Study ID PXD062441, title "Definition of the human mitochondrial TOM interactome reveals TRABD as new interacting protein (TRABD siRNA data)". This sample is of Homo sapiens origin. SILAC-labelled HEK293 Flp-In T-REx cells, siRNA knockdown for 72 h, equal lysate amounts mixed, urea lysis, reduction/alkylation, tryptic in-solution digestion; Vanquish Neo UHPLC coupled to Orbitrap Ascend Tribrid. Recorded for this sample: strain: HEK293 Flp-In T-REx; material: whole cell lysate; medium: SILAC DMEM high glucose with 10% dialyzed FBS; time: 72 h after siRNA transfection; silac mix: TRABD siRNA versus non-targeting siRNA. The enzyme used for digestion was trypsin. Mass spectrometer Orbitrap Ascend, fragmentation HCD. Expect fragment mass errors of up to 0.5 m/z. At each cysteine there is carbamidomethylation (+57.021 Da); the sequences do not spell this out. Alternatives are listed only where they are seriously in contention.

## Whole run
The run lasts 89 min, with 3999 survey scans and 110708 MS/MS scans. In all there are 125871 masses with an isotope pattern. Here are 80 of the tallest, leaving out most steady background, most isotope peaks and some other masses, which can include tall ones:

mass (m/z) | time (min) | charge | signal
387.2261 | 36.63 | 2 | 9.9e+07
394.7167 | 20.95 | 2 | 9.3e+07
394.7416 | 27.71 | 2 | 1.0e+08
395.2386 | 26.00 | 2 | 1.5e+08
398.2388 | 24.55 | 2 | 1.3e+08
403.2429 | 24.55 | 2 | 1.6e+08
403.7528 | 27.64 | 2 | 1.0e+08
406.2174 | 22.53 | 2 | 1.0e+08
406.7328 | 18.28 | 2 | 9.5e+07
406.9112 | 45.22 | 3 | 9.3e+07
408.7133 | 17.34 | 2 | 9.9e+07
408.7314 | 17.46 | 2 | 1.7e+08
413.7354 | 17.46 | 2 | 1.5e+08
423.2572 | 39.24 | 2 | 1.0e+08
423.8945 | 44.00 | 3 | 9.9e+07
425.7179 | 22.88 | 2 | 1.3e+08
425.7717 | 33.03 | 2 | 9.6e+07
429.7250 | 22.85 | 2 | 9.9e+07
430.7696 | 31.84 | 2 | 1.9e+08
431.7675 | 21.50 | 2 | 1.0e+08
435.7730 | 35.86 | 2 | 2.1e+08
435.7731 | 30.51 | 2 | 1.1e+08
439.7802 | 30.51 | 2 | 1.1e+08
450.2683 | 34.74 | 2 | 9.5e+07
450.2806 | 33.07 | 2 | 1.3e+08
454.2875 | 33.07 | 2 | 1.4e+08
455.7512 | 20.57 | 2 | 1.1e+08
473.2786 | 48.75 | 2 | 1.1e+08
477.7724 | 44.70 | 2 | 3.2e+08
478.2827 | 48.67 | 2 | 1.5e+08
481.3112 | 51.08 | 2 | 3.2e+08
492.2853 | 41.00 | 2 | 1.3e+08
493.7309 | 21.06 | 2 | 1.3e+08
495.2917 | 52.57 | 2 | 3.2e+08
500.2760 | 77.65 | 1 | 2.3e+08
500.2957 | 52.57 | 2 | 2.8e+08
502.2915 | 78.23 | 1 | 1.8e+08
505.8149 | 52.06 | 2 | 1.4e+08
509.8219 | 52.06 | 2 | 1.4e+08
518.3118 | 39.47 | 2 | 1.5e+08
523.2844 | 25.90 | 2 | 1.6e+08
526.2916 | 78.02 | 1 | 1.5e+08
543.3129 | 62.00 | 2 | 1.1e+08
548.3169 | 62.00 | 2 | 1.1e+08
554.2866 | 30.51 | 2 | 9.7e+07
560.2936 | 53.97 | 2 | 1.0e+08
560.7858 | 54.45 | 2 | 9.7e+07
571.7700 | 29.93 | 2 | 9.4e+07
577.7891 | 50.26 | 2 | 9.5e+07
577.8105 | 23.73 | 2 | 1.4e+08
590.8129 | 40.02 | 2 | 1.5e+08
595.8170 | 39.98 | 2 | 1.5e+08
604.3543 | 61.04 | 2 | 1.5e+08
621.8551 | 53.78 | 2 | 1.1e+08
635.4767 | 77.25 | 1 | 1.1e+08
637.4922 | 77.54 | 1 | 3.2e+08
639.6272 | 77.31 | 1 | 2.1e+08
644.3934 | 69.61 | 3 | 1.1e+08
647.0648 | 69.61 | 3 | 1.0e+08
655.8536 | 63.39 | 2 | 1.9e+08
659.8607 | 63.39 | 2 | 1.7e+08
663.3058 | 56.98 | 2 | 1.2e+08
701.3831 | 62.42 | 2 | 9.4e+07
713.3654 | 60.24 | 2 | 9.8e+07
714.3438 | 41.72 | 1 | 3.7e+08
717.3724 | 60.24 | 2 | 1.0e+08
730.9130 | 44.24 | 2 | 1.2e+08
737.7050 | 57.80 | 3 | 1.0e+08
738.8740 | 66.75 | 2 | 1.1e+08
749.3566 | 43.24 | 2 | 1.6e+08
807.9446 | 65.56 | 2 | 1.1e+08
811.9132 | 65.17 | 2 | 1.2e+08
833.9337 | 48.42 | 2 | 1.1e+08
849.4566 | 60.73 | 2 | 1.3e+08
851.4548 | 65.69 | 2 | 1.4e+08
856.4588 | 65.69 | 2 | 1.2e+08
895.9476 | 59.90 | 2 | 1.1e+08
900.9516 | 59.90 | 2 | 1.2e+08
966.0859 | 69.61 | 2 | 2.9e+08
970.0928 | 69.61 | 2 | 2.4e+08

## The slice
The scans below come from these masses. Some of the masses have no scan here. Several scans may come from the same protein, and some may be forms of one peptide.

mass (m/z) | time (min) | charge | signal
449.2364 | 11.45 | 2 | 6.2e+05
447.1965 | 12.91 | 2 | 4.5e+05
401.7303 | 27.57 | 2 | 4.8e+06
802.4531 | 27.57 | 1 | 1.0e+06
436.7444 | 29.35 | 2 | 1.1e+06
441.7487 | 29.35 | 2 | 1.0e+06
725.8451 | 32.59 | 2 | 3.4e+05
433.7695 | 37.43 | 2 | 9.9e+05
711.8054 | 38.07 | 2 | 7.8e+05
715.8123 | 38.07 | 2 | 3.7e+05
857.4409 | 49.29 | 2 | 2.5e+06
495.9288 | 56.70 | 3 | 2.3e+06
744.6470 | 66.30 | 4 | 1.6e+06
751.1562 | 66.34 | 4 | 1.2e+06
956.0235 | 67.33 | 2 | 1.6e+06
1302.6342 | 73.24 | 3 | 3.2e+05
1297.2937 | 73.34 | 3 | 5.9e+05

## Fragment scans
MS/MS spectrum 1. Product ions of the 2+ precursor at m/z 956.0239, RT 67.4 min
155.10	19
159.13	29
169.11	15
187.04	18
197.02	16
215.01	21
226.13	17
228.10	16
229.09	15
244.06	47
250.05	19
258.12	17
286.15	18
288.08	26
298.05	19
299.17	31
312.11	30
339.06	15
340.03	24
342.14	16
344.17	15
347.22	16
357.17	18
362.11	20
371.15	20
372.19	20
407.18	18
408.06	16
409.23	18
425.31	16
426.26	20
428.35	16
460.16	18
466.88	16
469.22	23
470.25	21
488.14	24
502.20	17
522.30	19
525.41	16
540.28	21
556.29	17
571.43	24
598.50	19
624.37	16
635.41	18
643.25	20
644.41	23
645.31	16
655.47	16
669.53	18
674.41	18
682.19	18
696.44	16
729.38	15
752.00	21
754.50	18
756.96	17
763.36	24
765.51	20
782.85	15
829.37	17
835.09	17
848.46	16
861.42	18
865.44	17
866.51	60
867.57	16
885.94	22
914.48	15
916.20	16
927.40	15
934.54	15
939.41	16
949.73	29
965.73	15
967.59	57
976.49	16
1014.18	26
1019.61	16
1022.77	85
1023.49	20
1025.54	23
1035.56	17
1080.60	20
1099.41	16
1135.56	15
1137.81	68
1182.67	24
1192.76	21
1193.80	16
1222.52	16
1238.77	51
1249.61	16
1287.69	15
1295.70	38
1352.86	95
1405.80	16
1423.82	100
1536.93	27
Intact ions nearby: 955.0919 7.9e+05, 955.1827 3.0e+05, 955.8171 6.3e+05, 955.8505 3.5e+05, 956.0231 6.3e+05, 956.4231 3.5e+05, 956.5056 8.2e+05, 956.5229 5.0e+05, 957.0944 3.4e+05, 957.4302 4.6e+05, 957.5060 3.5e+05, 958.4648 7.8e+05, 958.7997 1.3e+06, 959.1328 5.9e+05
Labelled peaks: {"a2": 159.13, "b2-H2O": 169.11, "b2": 187.04, "b3-H2O": 226.13, "b3": 244.06, "a4": 347.22, "b4-H2O": 357.17, "b5": 488.14, "y4": 525.41, "y7": 866.51, "y7 iso1": 867.57, "y8": 967.59, "y9": 1080.60, "y10": 1137.81, "y11": 1238.77, "y12": 1295.70, "y13": 1352.86, "y14-H2O": 1405.80, "y14": 1423.82, "y15": 1536.93}
Top hit: SVGMIAGGTGITPMLQVIR(+10)
Reliability: 98%
From: NADH-cytochrome b5 reductase 3 (CYB5R3, P00387)

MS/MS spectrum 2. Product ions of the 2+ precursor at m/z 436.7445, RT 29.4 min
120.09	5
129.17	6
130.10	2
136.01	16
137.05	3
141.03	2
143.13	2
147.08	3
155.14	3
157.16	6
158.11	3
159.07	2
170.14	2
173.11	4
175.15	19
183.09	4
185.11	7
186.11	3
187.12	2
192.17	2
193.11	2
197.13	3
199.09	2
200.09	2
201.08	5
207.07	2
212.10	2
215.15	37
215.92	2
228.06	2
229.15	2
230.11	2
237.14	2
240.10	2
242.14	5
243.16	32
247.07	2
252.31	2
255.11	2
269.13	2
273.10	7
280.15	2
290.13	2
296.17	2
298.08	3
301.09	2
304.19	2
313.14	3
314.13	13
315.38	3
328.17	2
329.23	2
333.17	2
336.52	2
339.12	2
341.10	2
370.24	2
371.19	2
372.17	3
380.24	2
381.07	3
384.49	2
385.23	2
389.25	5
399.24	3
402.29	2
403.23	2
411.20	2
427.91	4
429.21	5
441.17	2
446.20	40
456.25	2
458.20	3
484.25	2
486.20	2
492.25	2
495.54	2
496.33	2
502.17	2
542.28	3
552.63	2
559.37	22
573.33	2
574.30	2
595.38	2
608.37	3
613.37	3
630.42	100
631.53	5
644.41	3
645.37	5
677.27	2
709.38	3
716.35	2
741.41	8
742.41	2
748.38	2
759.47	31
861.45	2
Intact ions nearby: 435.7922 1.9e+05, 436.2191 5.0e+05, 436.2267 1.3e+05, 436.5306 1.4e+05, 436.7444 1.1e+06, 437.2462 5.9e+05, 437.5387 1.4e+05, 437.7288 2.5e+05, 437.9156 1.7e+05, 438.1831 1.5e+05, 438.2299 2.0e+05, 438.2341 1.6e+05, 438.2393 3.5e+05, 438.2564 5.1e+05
Labelled peaks: {"y1-H2O": 157.16, "y1": 175.15, "a2": 215.15, "b2": 243.16, "y2-NH3": 273.10, "y2": 290.13, "b3-H2O": 296.17, "b3": 314.13, "y3-NH3": 372.17, "y3": 389.25, "y4-NH3": 429.21, "y4": 446.20, "b5": 484.25, "y5-NH3": 542.28, "y5": 559.37, "y6-NH3": 613.37, "y6": 630.42, "y6 iso1": 631.53, "y7-H2O": 741.41, "y7": 759.47}
Top hit: LEALGVDR
Reliability: 99%
From: Coiled-coil domain-containing protein 43 (CCDC43, Q96MW1)

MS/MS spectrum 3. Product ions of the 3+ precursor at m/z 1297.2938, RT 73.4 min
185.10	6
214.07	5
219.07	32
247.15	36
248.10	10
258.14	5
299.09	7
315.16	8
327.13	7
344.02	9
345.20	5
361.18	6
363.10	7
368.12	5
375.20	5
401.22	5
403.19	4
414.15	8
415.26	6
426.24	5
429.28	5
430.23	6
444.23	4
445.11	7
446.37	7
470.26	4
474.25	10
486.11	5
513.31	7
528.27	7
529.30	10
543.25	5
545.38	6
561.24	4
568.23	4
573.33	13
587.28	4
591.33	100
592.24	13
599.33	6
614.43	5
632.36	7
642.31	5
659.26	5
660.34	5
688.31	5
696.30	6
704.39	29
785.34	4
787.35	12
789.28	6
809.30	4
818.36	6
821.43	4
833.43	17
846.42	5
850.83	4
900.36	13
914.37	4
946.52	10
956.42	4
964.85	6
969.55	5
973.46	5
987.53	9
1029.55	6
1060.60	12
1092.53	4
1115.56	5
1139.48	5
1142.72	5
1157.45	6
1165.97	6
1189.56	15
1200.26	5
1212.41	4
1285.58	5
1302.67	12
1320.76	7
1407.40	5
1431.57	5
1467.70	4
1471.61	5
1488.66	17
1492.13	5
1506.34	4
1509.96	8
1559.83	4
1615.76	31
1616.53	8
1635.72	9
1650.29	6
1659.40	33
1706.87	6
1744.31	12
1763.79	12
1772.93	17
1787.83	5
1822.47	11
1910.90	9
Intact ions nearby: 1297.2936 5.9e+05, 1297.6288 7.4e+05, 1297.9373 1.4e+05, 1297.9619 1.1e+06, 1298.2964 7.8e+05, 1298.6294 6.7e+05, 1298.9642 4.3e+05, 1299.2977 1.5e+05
Labelled peaks: {"a2": 219.07, "b2": 247.15, "y3": 363.10, "a4": 375.20, "b4": 403.19, "a6": 545.38, "b6": 573.33, "y5": 591.33, "y5 iso1": 592.24, "a7": 632.36, "b7-H2O": 642.31, "b7": 660.34, "y6": 704.39, "y14++": 818.36, "y7": 833.43, "y8": 946.52, "b10": 973.46, "y9 or b11": 1060.60, "b20++": 1092.53, "y20++": 1165.97, "y10 or b12": 1189.56, "y11": 1302.67, "y13": 1488.66, "y26++": 1509.96, "b15": 1559.83, "y28++": 1615.76, "y14": 1635.72, "y29++": 1659.40, "y15": 1706.87, "y31++": 1744.31, "y16": 1763.79, "y32++": 1772.93, "y33++": 1822.47, "y17": 1910.90}
Top hit: VFVGGLSPDTSEEQIKEYFGAFGEIENIELPMDTK
Reliability: 99%
From: Heterogeneous nuclear ribonucleoprotein D-like (HNRNPDL, O14979)

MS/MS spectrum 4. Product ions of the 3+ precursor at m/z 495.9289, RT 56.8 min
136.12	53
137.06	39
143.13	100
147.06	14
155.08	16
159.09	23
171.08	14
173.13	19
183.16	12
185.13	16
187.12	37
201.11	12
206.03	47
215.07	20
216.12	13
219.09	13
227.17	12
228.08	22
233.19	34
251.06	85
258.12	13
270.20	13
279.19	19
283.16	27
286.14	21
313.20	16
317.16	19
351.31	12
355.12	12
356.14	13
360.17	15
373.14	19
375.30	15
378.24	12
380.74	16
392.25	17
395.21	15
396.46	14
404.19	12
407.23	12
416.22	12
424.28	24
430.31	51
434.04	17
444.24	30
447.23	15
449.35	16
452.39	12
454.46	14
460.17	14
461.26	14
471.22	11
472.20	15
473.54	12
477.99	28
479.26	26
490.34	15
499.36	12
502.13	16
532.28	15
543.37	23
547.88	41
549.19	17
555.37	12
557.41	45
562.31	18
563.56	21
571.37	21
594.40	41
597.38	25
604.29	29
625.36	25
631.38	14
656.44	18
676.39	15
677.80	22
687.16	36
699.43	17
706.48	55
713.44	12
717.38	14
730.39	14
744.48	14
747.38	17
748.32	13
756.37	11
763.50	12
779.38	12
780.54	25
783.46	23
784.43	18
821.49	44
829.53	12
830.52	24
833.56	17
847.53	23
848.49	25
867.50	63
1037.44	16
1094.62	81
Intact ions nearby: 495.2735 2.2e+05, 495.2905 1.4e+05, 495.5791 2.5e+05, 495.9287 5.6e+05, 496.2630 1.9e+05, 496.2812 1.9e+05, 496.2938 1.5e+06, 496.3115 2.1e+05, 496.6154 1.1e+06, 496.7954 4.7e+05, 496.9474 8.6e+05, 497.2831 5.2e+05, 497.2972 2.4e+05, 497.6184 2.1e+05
Labelled peaks: {"y1": 155.08, "immonium W": 159.09, "a2": 251.06, "b2": 279.19, "y3": 378.24, "b3": 392.25, "b4": 449.35, "y10++": 547.88, "y5": 594.40, "y11++": 604.29, "b7": 706.48, "y6": 780.54, "y7": 867.50, "y10": 1094.62}
Top hit: MFIGGLSWDTSK(+8)K(+8)
Reliability: 99%
From: Heterogeneous nuclear ribonucleoprotein D-like (HNRNPDL, O14979)

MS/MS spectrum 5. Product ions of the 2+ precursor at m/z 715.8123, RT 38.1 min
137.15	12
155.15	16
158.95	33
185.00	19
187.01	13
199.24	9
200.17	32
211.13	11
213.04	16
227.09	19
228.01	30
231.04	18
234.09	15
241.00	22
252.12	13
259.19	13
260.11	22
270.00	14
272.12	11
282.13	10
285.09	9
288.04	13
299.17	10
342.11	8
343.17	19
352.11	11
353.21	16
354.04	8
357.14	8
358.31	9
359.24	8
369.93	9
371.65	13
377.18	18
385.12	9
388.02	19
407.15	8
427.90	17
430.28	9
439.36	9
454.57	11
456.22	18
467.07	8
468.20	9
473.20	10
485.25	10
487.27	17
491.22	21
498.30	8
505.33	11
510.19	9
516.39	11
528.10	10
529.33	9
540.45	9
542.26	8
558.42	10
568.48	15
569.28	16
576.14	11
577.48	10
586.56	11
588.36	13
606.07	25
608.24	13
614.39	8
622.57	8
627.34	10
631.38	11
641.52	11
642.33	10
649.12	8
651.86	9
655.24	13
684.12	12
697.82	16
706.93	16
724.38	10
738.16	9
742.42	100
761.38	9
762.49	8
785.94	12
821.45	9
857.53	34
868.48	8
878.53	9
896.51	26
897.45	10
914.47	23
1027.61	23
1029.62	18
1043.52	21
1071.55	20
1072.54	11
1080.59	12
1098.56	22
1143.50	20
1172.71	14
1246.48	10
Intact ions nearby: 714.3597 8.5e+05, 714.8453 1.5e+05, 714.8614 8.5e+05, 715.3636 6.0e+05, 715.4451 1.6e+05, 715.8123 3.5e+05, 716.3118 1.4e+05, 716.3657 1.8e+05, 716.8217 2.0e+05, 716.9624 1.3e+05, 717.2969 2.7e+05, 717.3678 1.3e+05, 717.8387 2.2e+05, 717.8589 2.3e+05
Labelled peaks: {"y1-H2O": 137.15, "y1": 155.15, "immonium W": 158.95, "a2": 231.04, "y2-H2O": 234.09, "b2-H2O": 241.00, "y2": 252.12, "b2": 259.19, "y3": 353.21, "b3": 388.02, "y4-H2O": 498.30, "y4": 516.39, "precursor-H2O++": 706.93, "y6": 742.42, "y7": 857.53, "y8": 1043.52, "y9": 1172.71}
Top hit: EEEWDPEYTPK(+8)
Reliability: 99%
From: Bcl-2-associated transcription factor 1 (BCLAF1, Q9NYF8) (or a close relative)

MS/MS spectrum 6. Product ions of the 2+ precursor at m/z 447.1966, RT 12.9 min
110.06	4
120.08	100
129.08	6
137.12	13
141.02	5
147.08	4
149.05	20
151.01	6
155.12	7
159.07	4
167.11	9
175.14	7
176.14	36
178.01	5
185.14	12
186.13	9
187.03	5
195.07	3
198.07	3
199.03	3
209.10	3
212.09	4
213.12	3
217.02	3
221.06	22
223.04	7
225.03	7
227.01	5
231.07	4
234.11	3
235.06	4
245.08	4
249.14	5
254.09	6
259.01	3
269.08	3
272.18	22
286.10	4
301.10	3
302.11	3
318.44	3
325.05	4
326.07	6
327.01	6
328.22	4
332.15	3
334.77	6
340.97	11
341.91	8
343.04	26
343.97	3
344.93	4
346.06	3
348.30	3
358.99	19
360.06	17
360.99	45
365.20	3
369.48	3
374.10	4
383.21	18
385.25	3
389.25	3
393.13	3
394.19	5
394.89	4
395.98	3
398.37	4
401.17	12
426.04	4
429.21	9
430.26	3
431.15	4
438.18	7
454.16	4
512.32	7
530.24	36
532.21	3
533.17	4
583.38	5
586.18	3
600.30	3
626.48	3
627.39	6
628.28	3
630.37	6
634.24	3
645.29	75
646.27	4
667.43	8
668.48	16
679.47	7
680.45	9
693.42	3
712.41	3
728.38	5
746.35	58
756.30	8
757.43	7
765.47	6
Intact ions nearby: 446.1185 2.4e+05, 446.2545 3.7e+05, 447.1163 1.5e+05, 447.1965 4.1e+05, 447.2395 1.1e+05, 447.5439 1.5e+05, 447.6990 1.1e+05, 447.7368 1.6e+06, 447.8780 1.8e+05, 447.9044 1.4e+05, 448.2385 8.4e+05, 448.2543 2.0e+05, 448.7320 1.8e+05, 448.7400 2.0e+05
Labelled peaks: {"y1-H2O": 167.11, "y1": 185.14, "a2": 221.06, "b2": 249.14, "y2": 272.18, "y3-H2O": 383.21, "y3": 401.17, "y4": 530.24, "y5": 645.29, "y5 iso1": 646.27, "y6": 746.35}
Top hit: FTDEESR(+10)
Reliability: 99%
From: Bcl-2-associated transcription factor 1 (BCLAF1, Q9NYF8)

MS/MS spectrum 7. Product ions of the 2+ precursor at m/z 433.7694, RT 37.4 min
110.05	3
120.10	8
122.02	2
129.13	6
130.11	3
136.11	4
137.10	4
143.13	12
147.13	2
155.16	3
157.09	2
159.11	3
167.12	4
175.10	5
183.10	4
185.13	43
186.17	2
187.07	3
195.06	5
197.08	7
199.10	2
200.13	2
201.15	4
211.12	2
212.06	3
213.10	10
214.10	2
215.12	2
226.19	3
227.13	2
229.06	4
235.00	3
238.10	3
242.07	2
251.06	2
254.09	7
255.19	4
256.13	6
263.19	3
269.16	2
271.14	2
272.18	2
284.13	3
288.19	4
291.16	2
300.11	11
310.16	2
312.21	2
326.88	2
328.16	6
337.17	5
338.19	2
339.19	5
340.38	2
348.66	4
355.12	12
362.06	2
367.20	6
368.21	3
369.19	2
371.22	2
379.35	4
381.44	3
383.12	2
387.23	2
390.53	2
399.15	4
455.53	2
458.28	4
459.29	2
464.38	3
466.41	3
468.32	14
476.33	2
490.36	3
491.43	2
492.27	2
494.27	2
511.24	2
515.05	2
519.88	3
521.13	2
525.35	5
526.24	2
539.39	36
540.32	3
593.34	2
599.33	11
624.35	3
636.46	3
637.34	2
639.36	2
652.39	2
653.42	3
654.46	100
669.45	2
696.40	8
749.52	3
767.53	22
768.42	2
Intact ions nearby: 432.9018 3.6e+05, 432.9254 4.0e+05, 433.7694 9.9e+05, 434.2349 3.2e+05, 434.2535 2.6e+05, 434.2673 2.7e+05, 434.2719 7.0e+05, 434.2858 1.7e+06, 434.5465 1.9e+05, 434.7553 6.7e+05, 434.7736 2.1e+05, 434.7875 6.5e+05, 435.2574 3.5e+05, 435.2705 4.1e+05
Labelled peaks: {"y1-H2O": 167.12, "y1 or a2": 185.13, "b2": 213.10, "y2": 256.13, "a3": 300.11, "b3-H2O": 310.16, "b3": 328.16, "y3": 355.12, "b4": 399.15, "y4": 468.32, "y5": 539.39, "y5 iso1": 540.32, "y6": 654.46, "y7": 767.53, "y7 iso1": 768.42}
Top hit: VLDALVAR(+10)
Reliability: 99%
From: Trafficking protein particle complex subunit 5 (TRAPPC5, Q8IUR0)

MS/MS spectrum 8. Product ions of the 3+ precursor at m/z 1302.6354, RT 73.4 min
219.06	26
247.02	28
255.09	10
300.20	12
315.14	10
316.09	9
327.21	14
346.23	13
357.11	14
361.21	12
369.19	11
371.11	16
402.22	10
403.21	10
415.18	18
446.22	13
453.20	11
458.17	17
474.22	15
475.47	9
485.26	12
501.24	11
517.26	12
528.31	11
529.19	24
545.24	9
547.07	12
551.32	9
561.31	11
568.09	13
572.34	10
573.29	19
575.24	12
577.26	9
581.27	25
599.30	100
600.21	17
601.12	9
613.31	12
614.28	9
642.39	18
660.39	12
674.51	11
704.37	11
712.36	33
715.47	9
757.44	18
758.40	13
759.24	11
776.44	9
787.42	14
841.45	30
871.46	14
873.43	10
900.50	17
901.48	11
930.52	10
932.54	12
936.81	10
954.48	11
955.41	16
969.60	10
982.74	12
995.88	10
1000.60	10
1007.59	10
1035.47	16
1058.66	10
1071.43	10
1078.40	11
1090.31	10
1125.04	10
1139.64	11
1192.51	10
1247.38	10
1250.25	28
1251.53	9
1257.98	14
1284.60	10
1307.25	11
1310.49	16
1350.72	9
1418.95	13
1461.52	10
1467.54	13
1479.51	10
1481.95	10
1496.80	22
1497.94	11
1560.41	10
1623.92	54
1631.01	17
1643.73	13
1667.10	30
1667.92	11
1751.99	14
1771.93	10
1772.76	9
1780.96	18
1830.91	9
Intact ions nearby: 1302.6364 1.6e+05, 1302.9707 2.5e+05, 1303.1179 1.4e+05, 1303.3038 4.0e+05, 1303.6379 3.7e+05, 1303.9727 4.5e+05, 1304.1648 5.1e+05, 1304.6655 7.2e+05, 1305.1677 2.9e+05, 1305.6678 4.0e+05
Against scan 3, this peptide measures about 16.02 Da heavier. Shared peaks include scan 3's b6 and b7. Shifted by that mass, divided by the ion's charge: that scan's y28++ to 1623.92, y32++ to 1780.96.
Labelled peaks: {"a2": 219.06, "y5++": 300.20, "b3": 346.23, "y3": 371.11, "b6": 573.29, "y5-H2O": 581.27, "y5": 599.30, "y5 iso1": 600.21, "b7-H2O": 642.39, "b7": 660.39, "y6": 712.36, "b8": 757.44, "y7": 841.45, "y8": 954.48, "y13": 1496.80, "y13 iso1": 1497.94, "y28++": 1623.92, "y14": 1643.73, "y16": 1771.93, "y16 iso1": 1772.76, "y32++": 1780.96}
Top hit: VFVGGLSPDTSEEQIK(+8)EYFGAFGEIENIELPMDTK(+8)
Reliability: 90%
From: Heterogeneous nuclear ribonucleoprotein D-like (HNRNPDL, O14979)

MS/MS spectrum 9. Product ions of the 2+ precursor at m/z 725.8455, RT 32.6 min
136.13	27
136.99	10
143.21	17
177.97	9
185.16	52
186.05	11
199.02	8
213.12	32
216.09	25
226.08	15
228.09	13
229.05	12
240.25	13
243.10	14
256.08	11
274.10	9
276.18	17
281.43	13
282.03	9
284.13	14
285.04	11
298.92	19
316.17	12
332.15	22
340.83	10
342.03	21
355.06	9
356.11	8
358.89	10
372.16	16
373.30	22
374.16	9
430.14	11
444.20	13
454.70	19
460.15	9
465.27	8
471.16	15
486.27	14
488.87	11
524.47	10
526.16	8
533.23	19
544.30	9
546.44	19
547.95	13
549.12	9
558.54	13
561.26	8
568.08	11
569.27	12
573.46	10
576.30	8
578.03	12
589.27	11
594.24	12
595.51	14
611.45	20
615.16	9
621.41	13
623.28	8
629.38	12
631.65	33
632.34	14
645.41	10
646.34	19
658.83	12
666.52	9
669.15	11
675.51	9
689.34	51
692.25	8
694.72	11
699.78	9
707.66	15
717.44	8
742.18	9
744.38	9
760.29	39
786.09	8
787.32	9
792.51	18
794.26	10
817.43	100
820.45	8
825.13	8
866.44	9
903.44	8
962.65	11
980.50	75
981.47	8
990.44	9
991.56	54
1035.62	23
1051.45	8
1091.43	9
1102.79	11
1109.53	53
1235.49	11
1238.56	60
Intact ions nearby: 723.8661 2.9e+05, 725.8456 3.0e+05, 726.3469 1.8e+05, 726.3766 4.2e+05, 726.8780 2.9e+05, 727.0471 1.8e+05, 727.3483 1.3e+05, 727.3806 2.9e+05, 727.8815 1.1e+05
Labelled peaks: {"immonium Y": 136.13, "y1 or a2": 185.16, "b2": 213.12, "y3": 373.30, "b4": 471.16, "y4": 533.23, "y5": 632.34, "y6": 689.34, "b7-H2O": 744.38, "y7": 760.29, "y8": 817.43, "y9": 980.50, "y9 iso1": 981.47, "y10": 1109.53, "y11": 1238.56}
Top hit: VLEEYGAGVCSTR(+10)
Reliability: 99%
From: Serine palmitoyltransferase 2 (SPTLC2, O15270)

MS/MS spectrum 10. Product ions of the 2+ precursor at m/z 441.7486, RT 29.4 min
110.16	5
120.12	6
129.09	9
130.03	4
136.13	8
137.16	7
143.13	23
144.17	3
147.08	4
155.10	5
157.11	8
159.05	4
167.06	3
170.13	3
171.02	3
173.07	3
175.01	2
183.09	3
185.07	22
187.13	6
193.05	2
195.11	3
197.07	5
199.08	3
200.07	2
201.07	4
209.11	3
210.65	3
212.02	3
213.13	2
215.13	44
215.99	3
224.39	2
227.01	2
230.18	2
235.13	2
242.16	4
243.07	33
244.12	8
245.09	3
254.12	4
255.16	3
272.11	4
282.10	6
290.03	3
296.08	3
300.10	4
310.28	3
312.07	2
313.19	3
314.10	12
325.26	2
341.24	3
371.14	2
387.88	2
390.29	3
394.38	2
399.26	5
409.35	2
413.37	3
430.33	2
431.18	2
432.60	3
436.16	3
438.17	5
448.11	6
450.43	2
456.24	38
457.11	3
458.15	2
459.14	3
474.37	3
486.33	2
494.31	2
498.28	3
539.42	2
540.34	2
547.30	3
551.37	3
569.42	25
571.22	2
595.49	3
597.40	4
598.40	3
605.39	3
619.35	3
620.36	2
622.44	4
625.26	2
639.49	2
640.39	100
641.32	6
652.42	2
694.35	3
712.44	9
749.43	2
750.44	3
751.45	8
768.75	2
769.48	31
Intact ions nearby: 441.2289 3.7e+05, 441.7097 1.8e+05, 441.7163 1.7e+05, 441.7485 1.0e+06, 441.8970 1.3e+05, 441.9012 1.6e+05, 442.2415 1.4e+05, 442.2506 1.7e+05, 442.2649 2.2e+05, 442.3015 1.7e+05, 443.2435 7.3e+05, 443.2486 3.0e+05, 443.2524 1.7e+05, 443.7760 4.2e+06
Relative to scan 2, this peptide measures about 10.01 Da heavier. Shared peaks include scan 2's b2 and b3. Moved by the same mass: that scan's y1 to 185.07, y2 to 300.10, y4 to 456.24, y5 to 569.42, y6 to 640.39.
Labelled peaks: {"y1": 185.07, "a2": 215.13, "b2": 243.07, "y2": 300.10, "b3": 314.10, "y4": 456.24, "y4 iso1": 457.11, "y5": 569.42, "y6": 640.39, "y6 iso1": 641.32, "y7-H2O": 751.45, "y7": 769.48}
Top hit: LEALGVDR(+10)
Reliability: 65%
Next best: IEALPPDK, probability 30%
Different peptides fit this precursor.
From: Coiled-coil domain-containing protein 43 (CCDC43, Q96MW1), if the peptide is right

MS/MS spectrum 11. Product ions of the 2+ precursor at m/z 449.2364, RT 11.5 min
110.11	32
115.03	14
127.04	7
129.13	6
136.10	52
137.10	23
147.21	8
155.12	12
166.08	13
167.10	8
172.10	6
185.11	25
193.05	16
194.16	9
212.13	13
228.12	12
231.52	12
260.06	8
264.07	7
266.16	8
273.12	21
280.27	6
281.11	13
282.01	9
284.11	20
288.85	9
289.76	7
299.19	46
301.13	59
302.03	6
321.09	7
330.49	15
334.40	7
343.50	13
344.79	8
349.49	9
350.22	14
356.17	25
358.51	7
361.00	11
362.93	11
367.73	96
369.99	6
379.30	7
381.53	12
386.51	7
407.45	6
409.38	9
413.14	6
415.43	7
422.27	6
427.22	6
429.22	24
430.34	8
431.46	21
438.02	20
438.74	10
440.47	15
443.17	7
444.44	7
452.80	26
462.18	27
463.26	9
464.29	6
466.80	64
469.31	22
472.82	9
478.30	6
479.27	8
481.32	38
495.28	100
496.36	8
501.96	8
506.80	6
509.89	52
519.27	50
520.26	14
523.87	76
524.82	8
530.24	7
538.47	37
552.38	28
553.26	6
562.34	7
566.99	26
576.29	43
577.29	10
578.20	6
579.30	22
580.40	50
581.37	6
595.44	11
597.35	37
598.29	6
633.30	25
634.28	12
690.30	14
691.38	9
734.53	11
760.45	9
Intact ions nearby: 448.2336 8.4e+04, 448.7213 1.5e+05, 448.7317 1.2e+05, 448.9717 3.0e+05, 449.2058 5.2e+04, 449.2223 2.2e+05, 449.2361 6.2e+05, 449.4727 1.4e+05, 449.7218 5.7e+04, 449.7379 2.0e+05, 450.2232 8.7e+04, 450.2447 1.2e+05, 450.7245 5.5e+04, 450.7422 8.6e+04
Labelled peaks: {"immonium H": 110.11, "y1": 155.12, "y2": 212.13, "a2": 273.12, "y3": 299.19, "b2": 301.13, "y4": 356.17, "y7++": 367.73, "b3": 429.22, "b3 iso1": 430.34, "precursor-H2O++": 440.47, "y5": 469.31, "y6-H2O": 579.30, "y6": 597.35, "y6 iso1": 598.29, "y7": 734.53}
Top hit: YHQIGSGK(+8)
Reliability: 99%
From: Heterogeneous nuclear ribonucleoprotein D-like (HNRNPDL, O14979)

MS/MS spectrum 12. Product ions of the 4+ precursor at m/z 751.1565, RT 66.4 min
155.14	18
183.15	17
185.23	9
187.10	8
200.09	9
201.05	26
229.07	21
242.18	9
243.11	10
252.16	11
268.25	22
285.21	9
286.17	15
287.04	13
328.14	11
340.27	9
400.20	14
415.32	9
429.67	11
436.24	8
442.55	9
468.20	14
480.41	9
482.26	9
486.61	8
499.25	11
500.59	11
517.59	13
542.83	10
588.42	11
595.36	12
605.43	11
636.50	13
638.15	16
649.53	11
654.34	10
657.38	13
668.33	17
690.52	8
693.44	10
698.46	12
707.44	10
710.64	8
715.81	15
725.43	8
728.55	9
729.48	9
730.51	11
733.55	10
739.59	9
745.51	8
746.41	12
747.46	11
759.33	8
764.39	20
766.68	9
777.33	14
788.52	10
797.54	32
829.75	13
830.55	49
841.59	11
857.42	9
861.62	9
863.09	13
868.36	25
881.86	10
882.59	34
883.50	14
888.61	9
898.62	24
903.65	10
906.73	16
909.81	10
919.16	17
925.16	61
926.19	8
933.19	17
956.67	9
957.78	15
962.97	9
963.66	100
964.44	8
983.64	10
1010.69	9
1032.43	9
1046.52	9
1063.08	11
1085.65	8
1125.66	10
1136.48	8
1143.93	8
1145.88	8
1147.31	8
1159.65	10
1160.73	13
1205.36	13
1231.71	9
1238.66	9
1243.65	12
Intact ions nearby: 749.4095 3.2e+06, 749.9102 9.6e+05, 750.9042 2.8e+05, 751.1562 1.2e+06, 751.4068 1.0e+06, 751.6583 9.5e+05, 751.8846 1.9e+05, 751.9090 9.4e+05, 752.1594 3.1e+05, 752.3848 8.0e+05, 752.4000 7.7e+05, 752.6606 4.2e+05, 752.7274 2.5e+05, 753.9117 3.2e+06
Labelled peaks: {"y1": 155.14, "b2": 229.07, "y2": 268.25, "b3": 286.17, "b4": 400.20, "y4": 480.41, "y5": 595.36, "b7-H2O": 693.44, "y14++": 777.33, "y21+++": 797.54, "y22+++": 830.55, "y7": 841.59, "y16++": 882.59, "y8": 898.62, "y25+++": 925.16, "y17++": 933.19, "y26+++": 963.66, "y19++": 1063.08, "b11": 1238.66}
Top hit: IDGNLVVR(+10)PYTPISSDDDK(+8)GFVDLVIK(+8)
Reliability: 99%
From: NADH-cytochrome b5 reductase 3 (CYB5R3, P00387)

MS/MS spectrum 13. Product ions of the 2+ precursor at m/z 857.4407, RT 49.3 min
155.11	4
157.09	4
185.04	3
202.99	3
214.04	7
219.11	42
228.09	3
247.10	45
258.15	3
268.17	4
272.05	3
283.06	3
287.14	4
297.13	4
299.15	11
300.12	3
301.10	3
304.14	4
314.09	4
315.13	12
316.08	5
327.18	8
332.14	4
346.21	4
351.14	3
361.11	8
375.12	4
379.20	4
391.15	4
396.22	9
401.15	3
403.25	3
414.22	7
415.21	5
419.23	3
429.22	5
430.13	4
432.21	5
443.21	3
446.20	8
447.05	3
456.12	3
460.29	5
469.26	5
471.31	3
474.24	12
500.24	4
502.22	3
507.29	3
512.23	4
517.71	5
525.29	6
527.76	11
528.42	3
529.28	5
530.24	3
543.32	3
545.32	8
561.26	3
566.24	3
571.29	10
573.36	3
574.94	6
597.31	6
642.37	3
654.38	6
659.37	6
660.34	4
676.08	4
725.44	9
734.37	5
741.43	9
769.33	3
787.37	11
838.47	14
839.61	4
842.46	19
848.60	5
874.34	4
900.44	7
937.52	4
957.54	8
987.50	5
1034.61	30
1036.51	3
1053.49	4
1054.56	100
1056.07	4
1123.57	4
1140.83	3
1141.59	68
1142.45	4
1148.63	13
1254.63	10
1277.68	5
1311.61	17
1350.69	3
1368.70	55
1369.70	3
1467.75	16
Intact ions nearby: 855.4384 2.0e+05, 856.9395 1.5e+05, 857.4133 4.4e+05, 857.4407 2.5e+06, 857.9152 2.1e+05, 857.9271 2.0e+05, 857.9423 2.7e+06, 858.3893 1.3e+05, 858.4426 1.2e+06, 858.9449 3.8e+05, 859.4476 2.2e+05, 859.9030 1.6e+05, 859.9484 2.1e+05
Against scan 8, this peptide measures about 2192.02 Da lighter. Shared peaks include scan 8's b3 and b6. Shifted by that mass, divided by the ion's charge: that scan's y28++ to 527.76 (y9++ here).
Labelled peaks: {"y1": 155.11, "a2": 219.11, "b2": 247.10, "y2": 268.17, "b3": 346.21, "y3": 396.22, "b4": 403.25, "a5": 432.21, "b5": 460.29, "y4-H2O": 507.29, "y4": 525.29, "y9++": 527.76, "a6": 545.32, "y10++": 571.29, "b6": 573.36, "b7-H2O": 642.37, "y5": 654.38, "y14-H2O++": 725.44, "y14++": 734.37, "y6": 741.43, "y7": 842.46, "y8": 957.54, "y9-H2O": 1036.51, "y9": 1054.56, "y10-H2O": 1123.57, "y10": 1141.59, "y10 iso1": 1142.45, "y11": 1254.63, "y12": 1311.61, "y13-H2O": 1350.69, "y13": 1368.70, "y13 iso1": 1369.70, "y14": 1467.75}
Top hit: VFVGGLSPDTSEEQIK(+8)
Reliability: 99%
From: Heterogeneous nuclear ribonucleoprotein D-like (HNRNPDL, O14979)

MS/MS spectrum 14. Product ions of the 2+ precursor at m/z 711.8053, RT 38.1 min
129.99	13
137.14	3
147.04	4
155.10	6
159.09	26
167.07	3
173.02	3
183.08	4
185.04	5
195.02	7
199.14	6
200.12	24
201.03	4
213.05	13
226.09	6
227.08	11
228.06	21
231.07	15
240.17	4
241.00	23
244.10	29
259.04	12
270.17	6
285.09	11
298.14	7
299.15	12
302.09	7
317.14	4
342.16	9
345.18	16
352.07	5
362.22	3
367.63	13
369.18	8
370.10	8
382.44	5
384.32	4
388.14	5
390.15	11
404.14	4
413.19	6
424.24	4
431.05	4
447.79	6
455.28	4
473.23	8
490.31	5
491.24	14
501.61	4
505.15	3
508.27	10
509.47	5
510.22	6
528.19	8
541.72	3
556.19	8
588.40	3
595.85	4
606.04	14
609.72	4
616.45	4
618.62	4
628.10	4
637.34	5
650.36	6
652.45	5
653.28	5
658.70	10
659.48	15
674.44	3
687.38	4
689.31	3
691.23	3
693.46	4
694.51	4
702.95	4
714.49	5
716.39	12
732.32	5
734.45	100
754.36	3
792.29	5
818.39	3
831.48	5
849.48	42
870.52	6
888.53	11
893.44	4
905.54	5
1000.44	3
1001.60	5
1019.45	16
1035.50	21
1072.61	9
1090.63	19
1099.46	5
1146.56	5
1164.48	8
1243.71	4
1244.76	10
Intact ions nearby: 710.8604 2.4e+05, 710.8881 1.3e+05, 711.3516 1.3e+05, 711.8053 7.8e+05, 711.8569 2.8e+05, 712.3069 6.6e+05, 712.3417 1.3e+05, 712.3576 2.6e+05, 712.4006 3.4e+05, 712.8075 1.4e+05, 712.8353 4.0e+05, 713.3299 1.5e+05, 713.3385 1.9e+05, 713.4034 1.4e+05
Compared with scan 5, this peptide measures about 8.01 Da lighter. The peaks in common include scan 5's b2 and b3. Moved by the same mass: scan 5's y1 to 147.04, y2 to 244.10, y3 to 345.18, y4 to 508.27, y6 to 734.45.
Labelled peaks: {"y1-NH3": 129.99, "y1": 147.04, "immonium W": 159.09, "y2-H2O": 226.09, "y2-NH3": 227.08, "a2": 231.07, "b2-H2O": 241.00, "y2": 244.10, "b2": 259.04, "y3": 345.18, "y6++": 367.63, "b3": 388.14, "y4-H2O": 490.31, "y4-NH3": 491.24, "y4": 508.27, "b4-H2O": 556.19, "y5": 637.34, "b5": 689.31, "y6-H2O": 716.39, "y6": 734.45, "y7-H2O": 831.48, "y7": 849.48, "y8": 1035.50, "y9-H2O": 1146.56, "y9": 1164.48}
Top hit: EEEWDPEYTPK
Reliability: 99%
From: Bcl-2-associated transcription factor 1 (BCLAF1, Q9NYF8) (or a close relative)

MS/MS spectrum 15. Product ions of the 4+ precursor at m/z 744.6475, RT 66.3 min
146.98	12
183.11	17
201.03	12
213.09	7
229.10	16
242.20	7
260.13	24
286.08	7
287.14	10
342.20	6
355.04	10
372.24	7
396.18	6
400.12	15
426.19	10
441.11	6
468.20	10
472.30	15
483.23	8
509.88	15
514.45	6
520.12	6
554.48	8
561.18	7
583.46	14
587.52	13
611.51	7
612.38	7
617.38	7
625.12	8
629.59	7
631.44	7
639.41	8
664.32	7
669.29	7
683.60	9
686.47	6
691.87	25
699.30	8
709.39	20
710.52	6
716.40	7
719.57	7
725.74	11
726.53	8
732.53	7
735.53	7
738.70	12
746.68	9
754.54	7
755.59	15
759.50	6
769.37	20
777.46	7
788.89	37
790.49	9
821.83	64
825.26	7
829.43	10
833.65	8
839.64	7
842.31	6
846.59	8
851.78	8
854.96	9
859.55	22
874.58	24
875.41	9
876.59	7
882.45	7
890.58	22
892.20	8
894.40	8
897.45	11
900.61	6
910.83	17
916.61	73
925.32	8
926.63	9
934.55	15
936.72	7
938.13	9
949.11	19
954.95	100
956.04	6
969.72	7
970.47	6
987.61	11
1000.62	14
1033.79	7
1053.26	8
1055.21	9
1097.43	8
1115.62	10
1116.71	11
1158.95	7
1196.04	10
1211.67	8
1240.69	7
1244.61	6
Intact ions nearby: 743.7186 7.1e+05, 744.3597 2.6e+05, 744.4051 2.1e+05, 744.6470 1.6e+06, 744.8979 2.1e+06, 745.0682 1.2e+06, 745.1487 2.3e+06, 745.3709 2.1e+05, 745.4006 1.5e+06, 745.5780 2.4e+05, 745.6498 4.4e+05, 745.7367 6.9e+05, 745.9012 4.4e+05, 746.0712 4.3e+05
Against scan 12, the neutral mass is about 26.04 Da lighter. Recurring here: that scan's b2, b3 and b4. Moved by the same mass, divided by the ion's charge: scan 12's y21+++ to 788.89, y22+++ to 821.83, y25+++ to 916.61, y26+++ to 954.95.
Labelled peaks: {"y1": 146.98, "a2 or b4++": 201.03, "b2": 229.10, "y2-H2O": 242.20, "y2": 260.13, "b3": 286.08, "y3-NH3": 342.20, "b4": 400.12, "y4": 472.30, "y9++": 509.88, "y16+++": 583.46, "y6": 686.47, "y13++": 725.74, "y14++": 769.37, "y21+++": 788.89, "y22+++": 821.83, "y23+++": 859.55, "y16++": 874.58, "y8": 890.58, "y24+++": 897.45, "y25+++": 916.61, "y26+++": 954.95, "b18-H2O++": 970.47, "y9-H2O": 1000.62, "y19++": 1055.21, "y10-H2O": 1115.62}
Top hit: IDGNLVVRPYTPISSDDDKGFVDLVIK
Reliability: 99%
From: NADH-cytochrome b5 reductase 3 (CYB5R3, P00387)

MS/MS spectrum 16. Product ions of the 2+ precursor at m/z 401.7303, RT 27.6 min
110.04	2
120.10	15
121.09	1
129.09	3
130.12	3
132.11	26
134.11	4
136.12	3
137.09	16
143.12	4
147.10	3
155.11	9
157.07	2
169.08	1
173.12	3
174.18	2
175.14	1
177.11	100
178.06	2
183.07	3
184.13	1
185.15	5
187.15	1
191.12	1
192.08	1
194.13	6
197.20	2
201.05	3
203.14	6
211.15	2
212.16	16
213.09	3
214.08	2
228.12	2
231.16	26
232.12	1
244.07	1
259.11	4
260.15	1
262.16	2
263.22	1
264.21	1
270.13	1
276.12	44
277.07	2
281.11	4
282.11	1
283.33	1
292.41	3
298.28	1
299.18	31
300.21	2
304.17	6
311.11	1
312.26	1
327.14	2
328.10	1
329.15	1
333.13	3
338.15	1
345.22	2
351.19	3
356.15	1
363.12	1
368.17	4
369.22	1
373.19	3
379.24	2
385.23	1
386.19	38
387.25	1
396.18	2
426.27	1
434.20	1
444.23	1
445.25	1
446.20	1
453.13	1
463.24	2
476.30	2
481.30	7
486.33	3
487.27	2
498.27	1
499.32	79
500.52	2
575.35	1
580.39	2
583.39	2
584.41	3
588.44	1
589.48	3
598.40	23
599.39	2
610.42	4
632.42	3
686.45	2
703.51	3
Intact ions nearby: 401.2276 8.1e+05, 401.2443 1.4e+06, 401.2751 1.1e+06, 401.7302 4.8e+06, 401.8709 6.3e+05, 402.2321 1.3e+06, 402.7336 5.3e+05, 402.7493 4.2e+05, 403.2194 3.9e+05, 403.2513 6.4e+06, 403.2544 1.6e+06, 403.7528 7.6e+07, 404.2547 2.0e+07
Labelled peaks: {"y1-H2O": 137.09, "y1": 155.11, "a2": 177.11, "a3": 276.12, "b3": 304.17, "y4-H2O": 368.17, "y4": 386.19, "y4 iso1": 387.25, "y5-H2O": 481.30, "y5": 499.32, "y5 iso1": 500.52, "y6": 598.40, "y6 iso1": 599.39}
Top hit: FGVLGSSK(+8)
Reliability: 99%
From: 1-acyl-sn-glycerol-3-phosphate acyltransferase gamma (AGPAT3, Q9NRZ7)

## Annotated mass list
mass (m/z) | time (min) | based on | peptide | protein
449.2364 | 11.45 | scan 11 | YHQIGSGK(+8) | HNRNPDL
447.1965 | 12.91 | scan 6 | FTDEESR(+10) | BCLAF1
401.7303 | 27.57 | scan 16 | FGVLGSSK(+8) | AGPAT3
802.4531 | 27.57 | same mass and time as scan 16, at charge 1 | FGVLGSSK(+8) | AGPAT3
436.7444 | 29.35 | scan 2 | LEALGVDR | CCDC43
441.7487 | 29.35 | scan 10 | LEALGVDR(+10) (uncertain) | CCDC43, if the peptide is right
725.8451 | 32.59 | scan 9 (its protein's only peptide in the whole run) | VLEEYGAGVCSTR(+10) | SPTLC2 (rests on one peptide)
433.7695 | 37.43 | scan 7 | VLDALVAR(+10) | TRAPPC5
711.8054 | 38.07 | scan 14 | EEEWDPEYTPK | BCLAF1 (or a close relative)
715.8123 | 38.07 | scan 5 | EEEWDPEYTPK(+8) | BCLAF1 (or a close relative)
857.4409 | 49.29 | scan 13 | VFVGGLSPDTSEEQIK(+8) | HNRNPDL
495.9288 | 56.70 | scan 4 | MFIGGLSWDTSK(+8)K(+8) | HNRNPDL
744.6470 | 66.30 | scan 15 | IDGNLVVRPYTPISSDDDKGFVDLVIK | CYB5R3
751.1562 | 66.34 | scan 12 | IDGNLVVR(+10)PYTPISSDDDK(+8)GFVDLVIK(+8) | CYB5R3
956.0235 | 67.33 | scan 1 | SVGMIAGGTGITPMLQVIR(+10) | CYB5R3
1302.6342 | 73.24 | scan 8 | VFVGGLSPDTSEEQIK(+8)EYFGAFGEIENIELPMDTK(+8) | HNRNPDL
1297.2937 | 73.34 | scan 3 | VFVGGLSPDTSEEQIKEYFGAFGEIENIELPMDTK | HNRNPDL

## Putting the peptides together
- Scans 1, 12 and 15: 2 peptides of NADH-cytochrome b5 reductase 3 (CYB5R3, P00387). These scans cover residues 85-111 and 174-192 of its 301 residues.
- Scans 3, 4, 8, 11 and 13: 4 peptides of Heterogeneous nuclear ribonucleoprotein D-like (HNRNPDL, O14979). These scans cover residues 150-162, 235-269 and 295-302 of its 420 residues.
- Scans 5, 6 and 14: 2 peptides of Bcl-2-associated transcription factor 1 (BCLAF1, Q9NYF8). These scans cover residues 340-346 and 832-842 of its 920 residues. 1 of the peptides could also come from a close relative.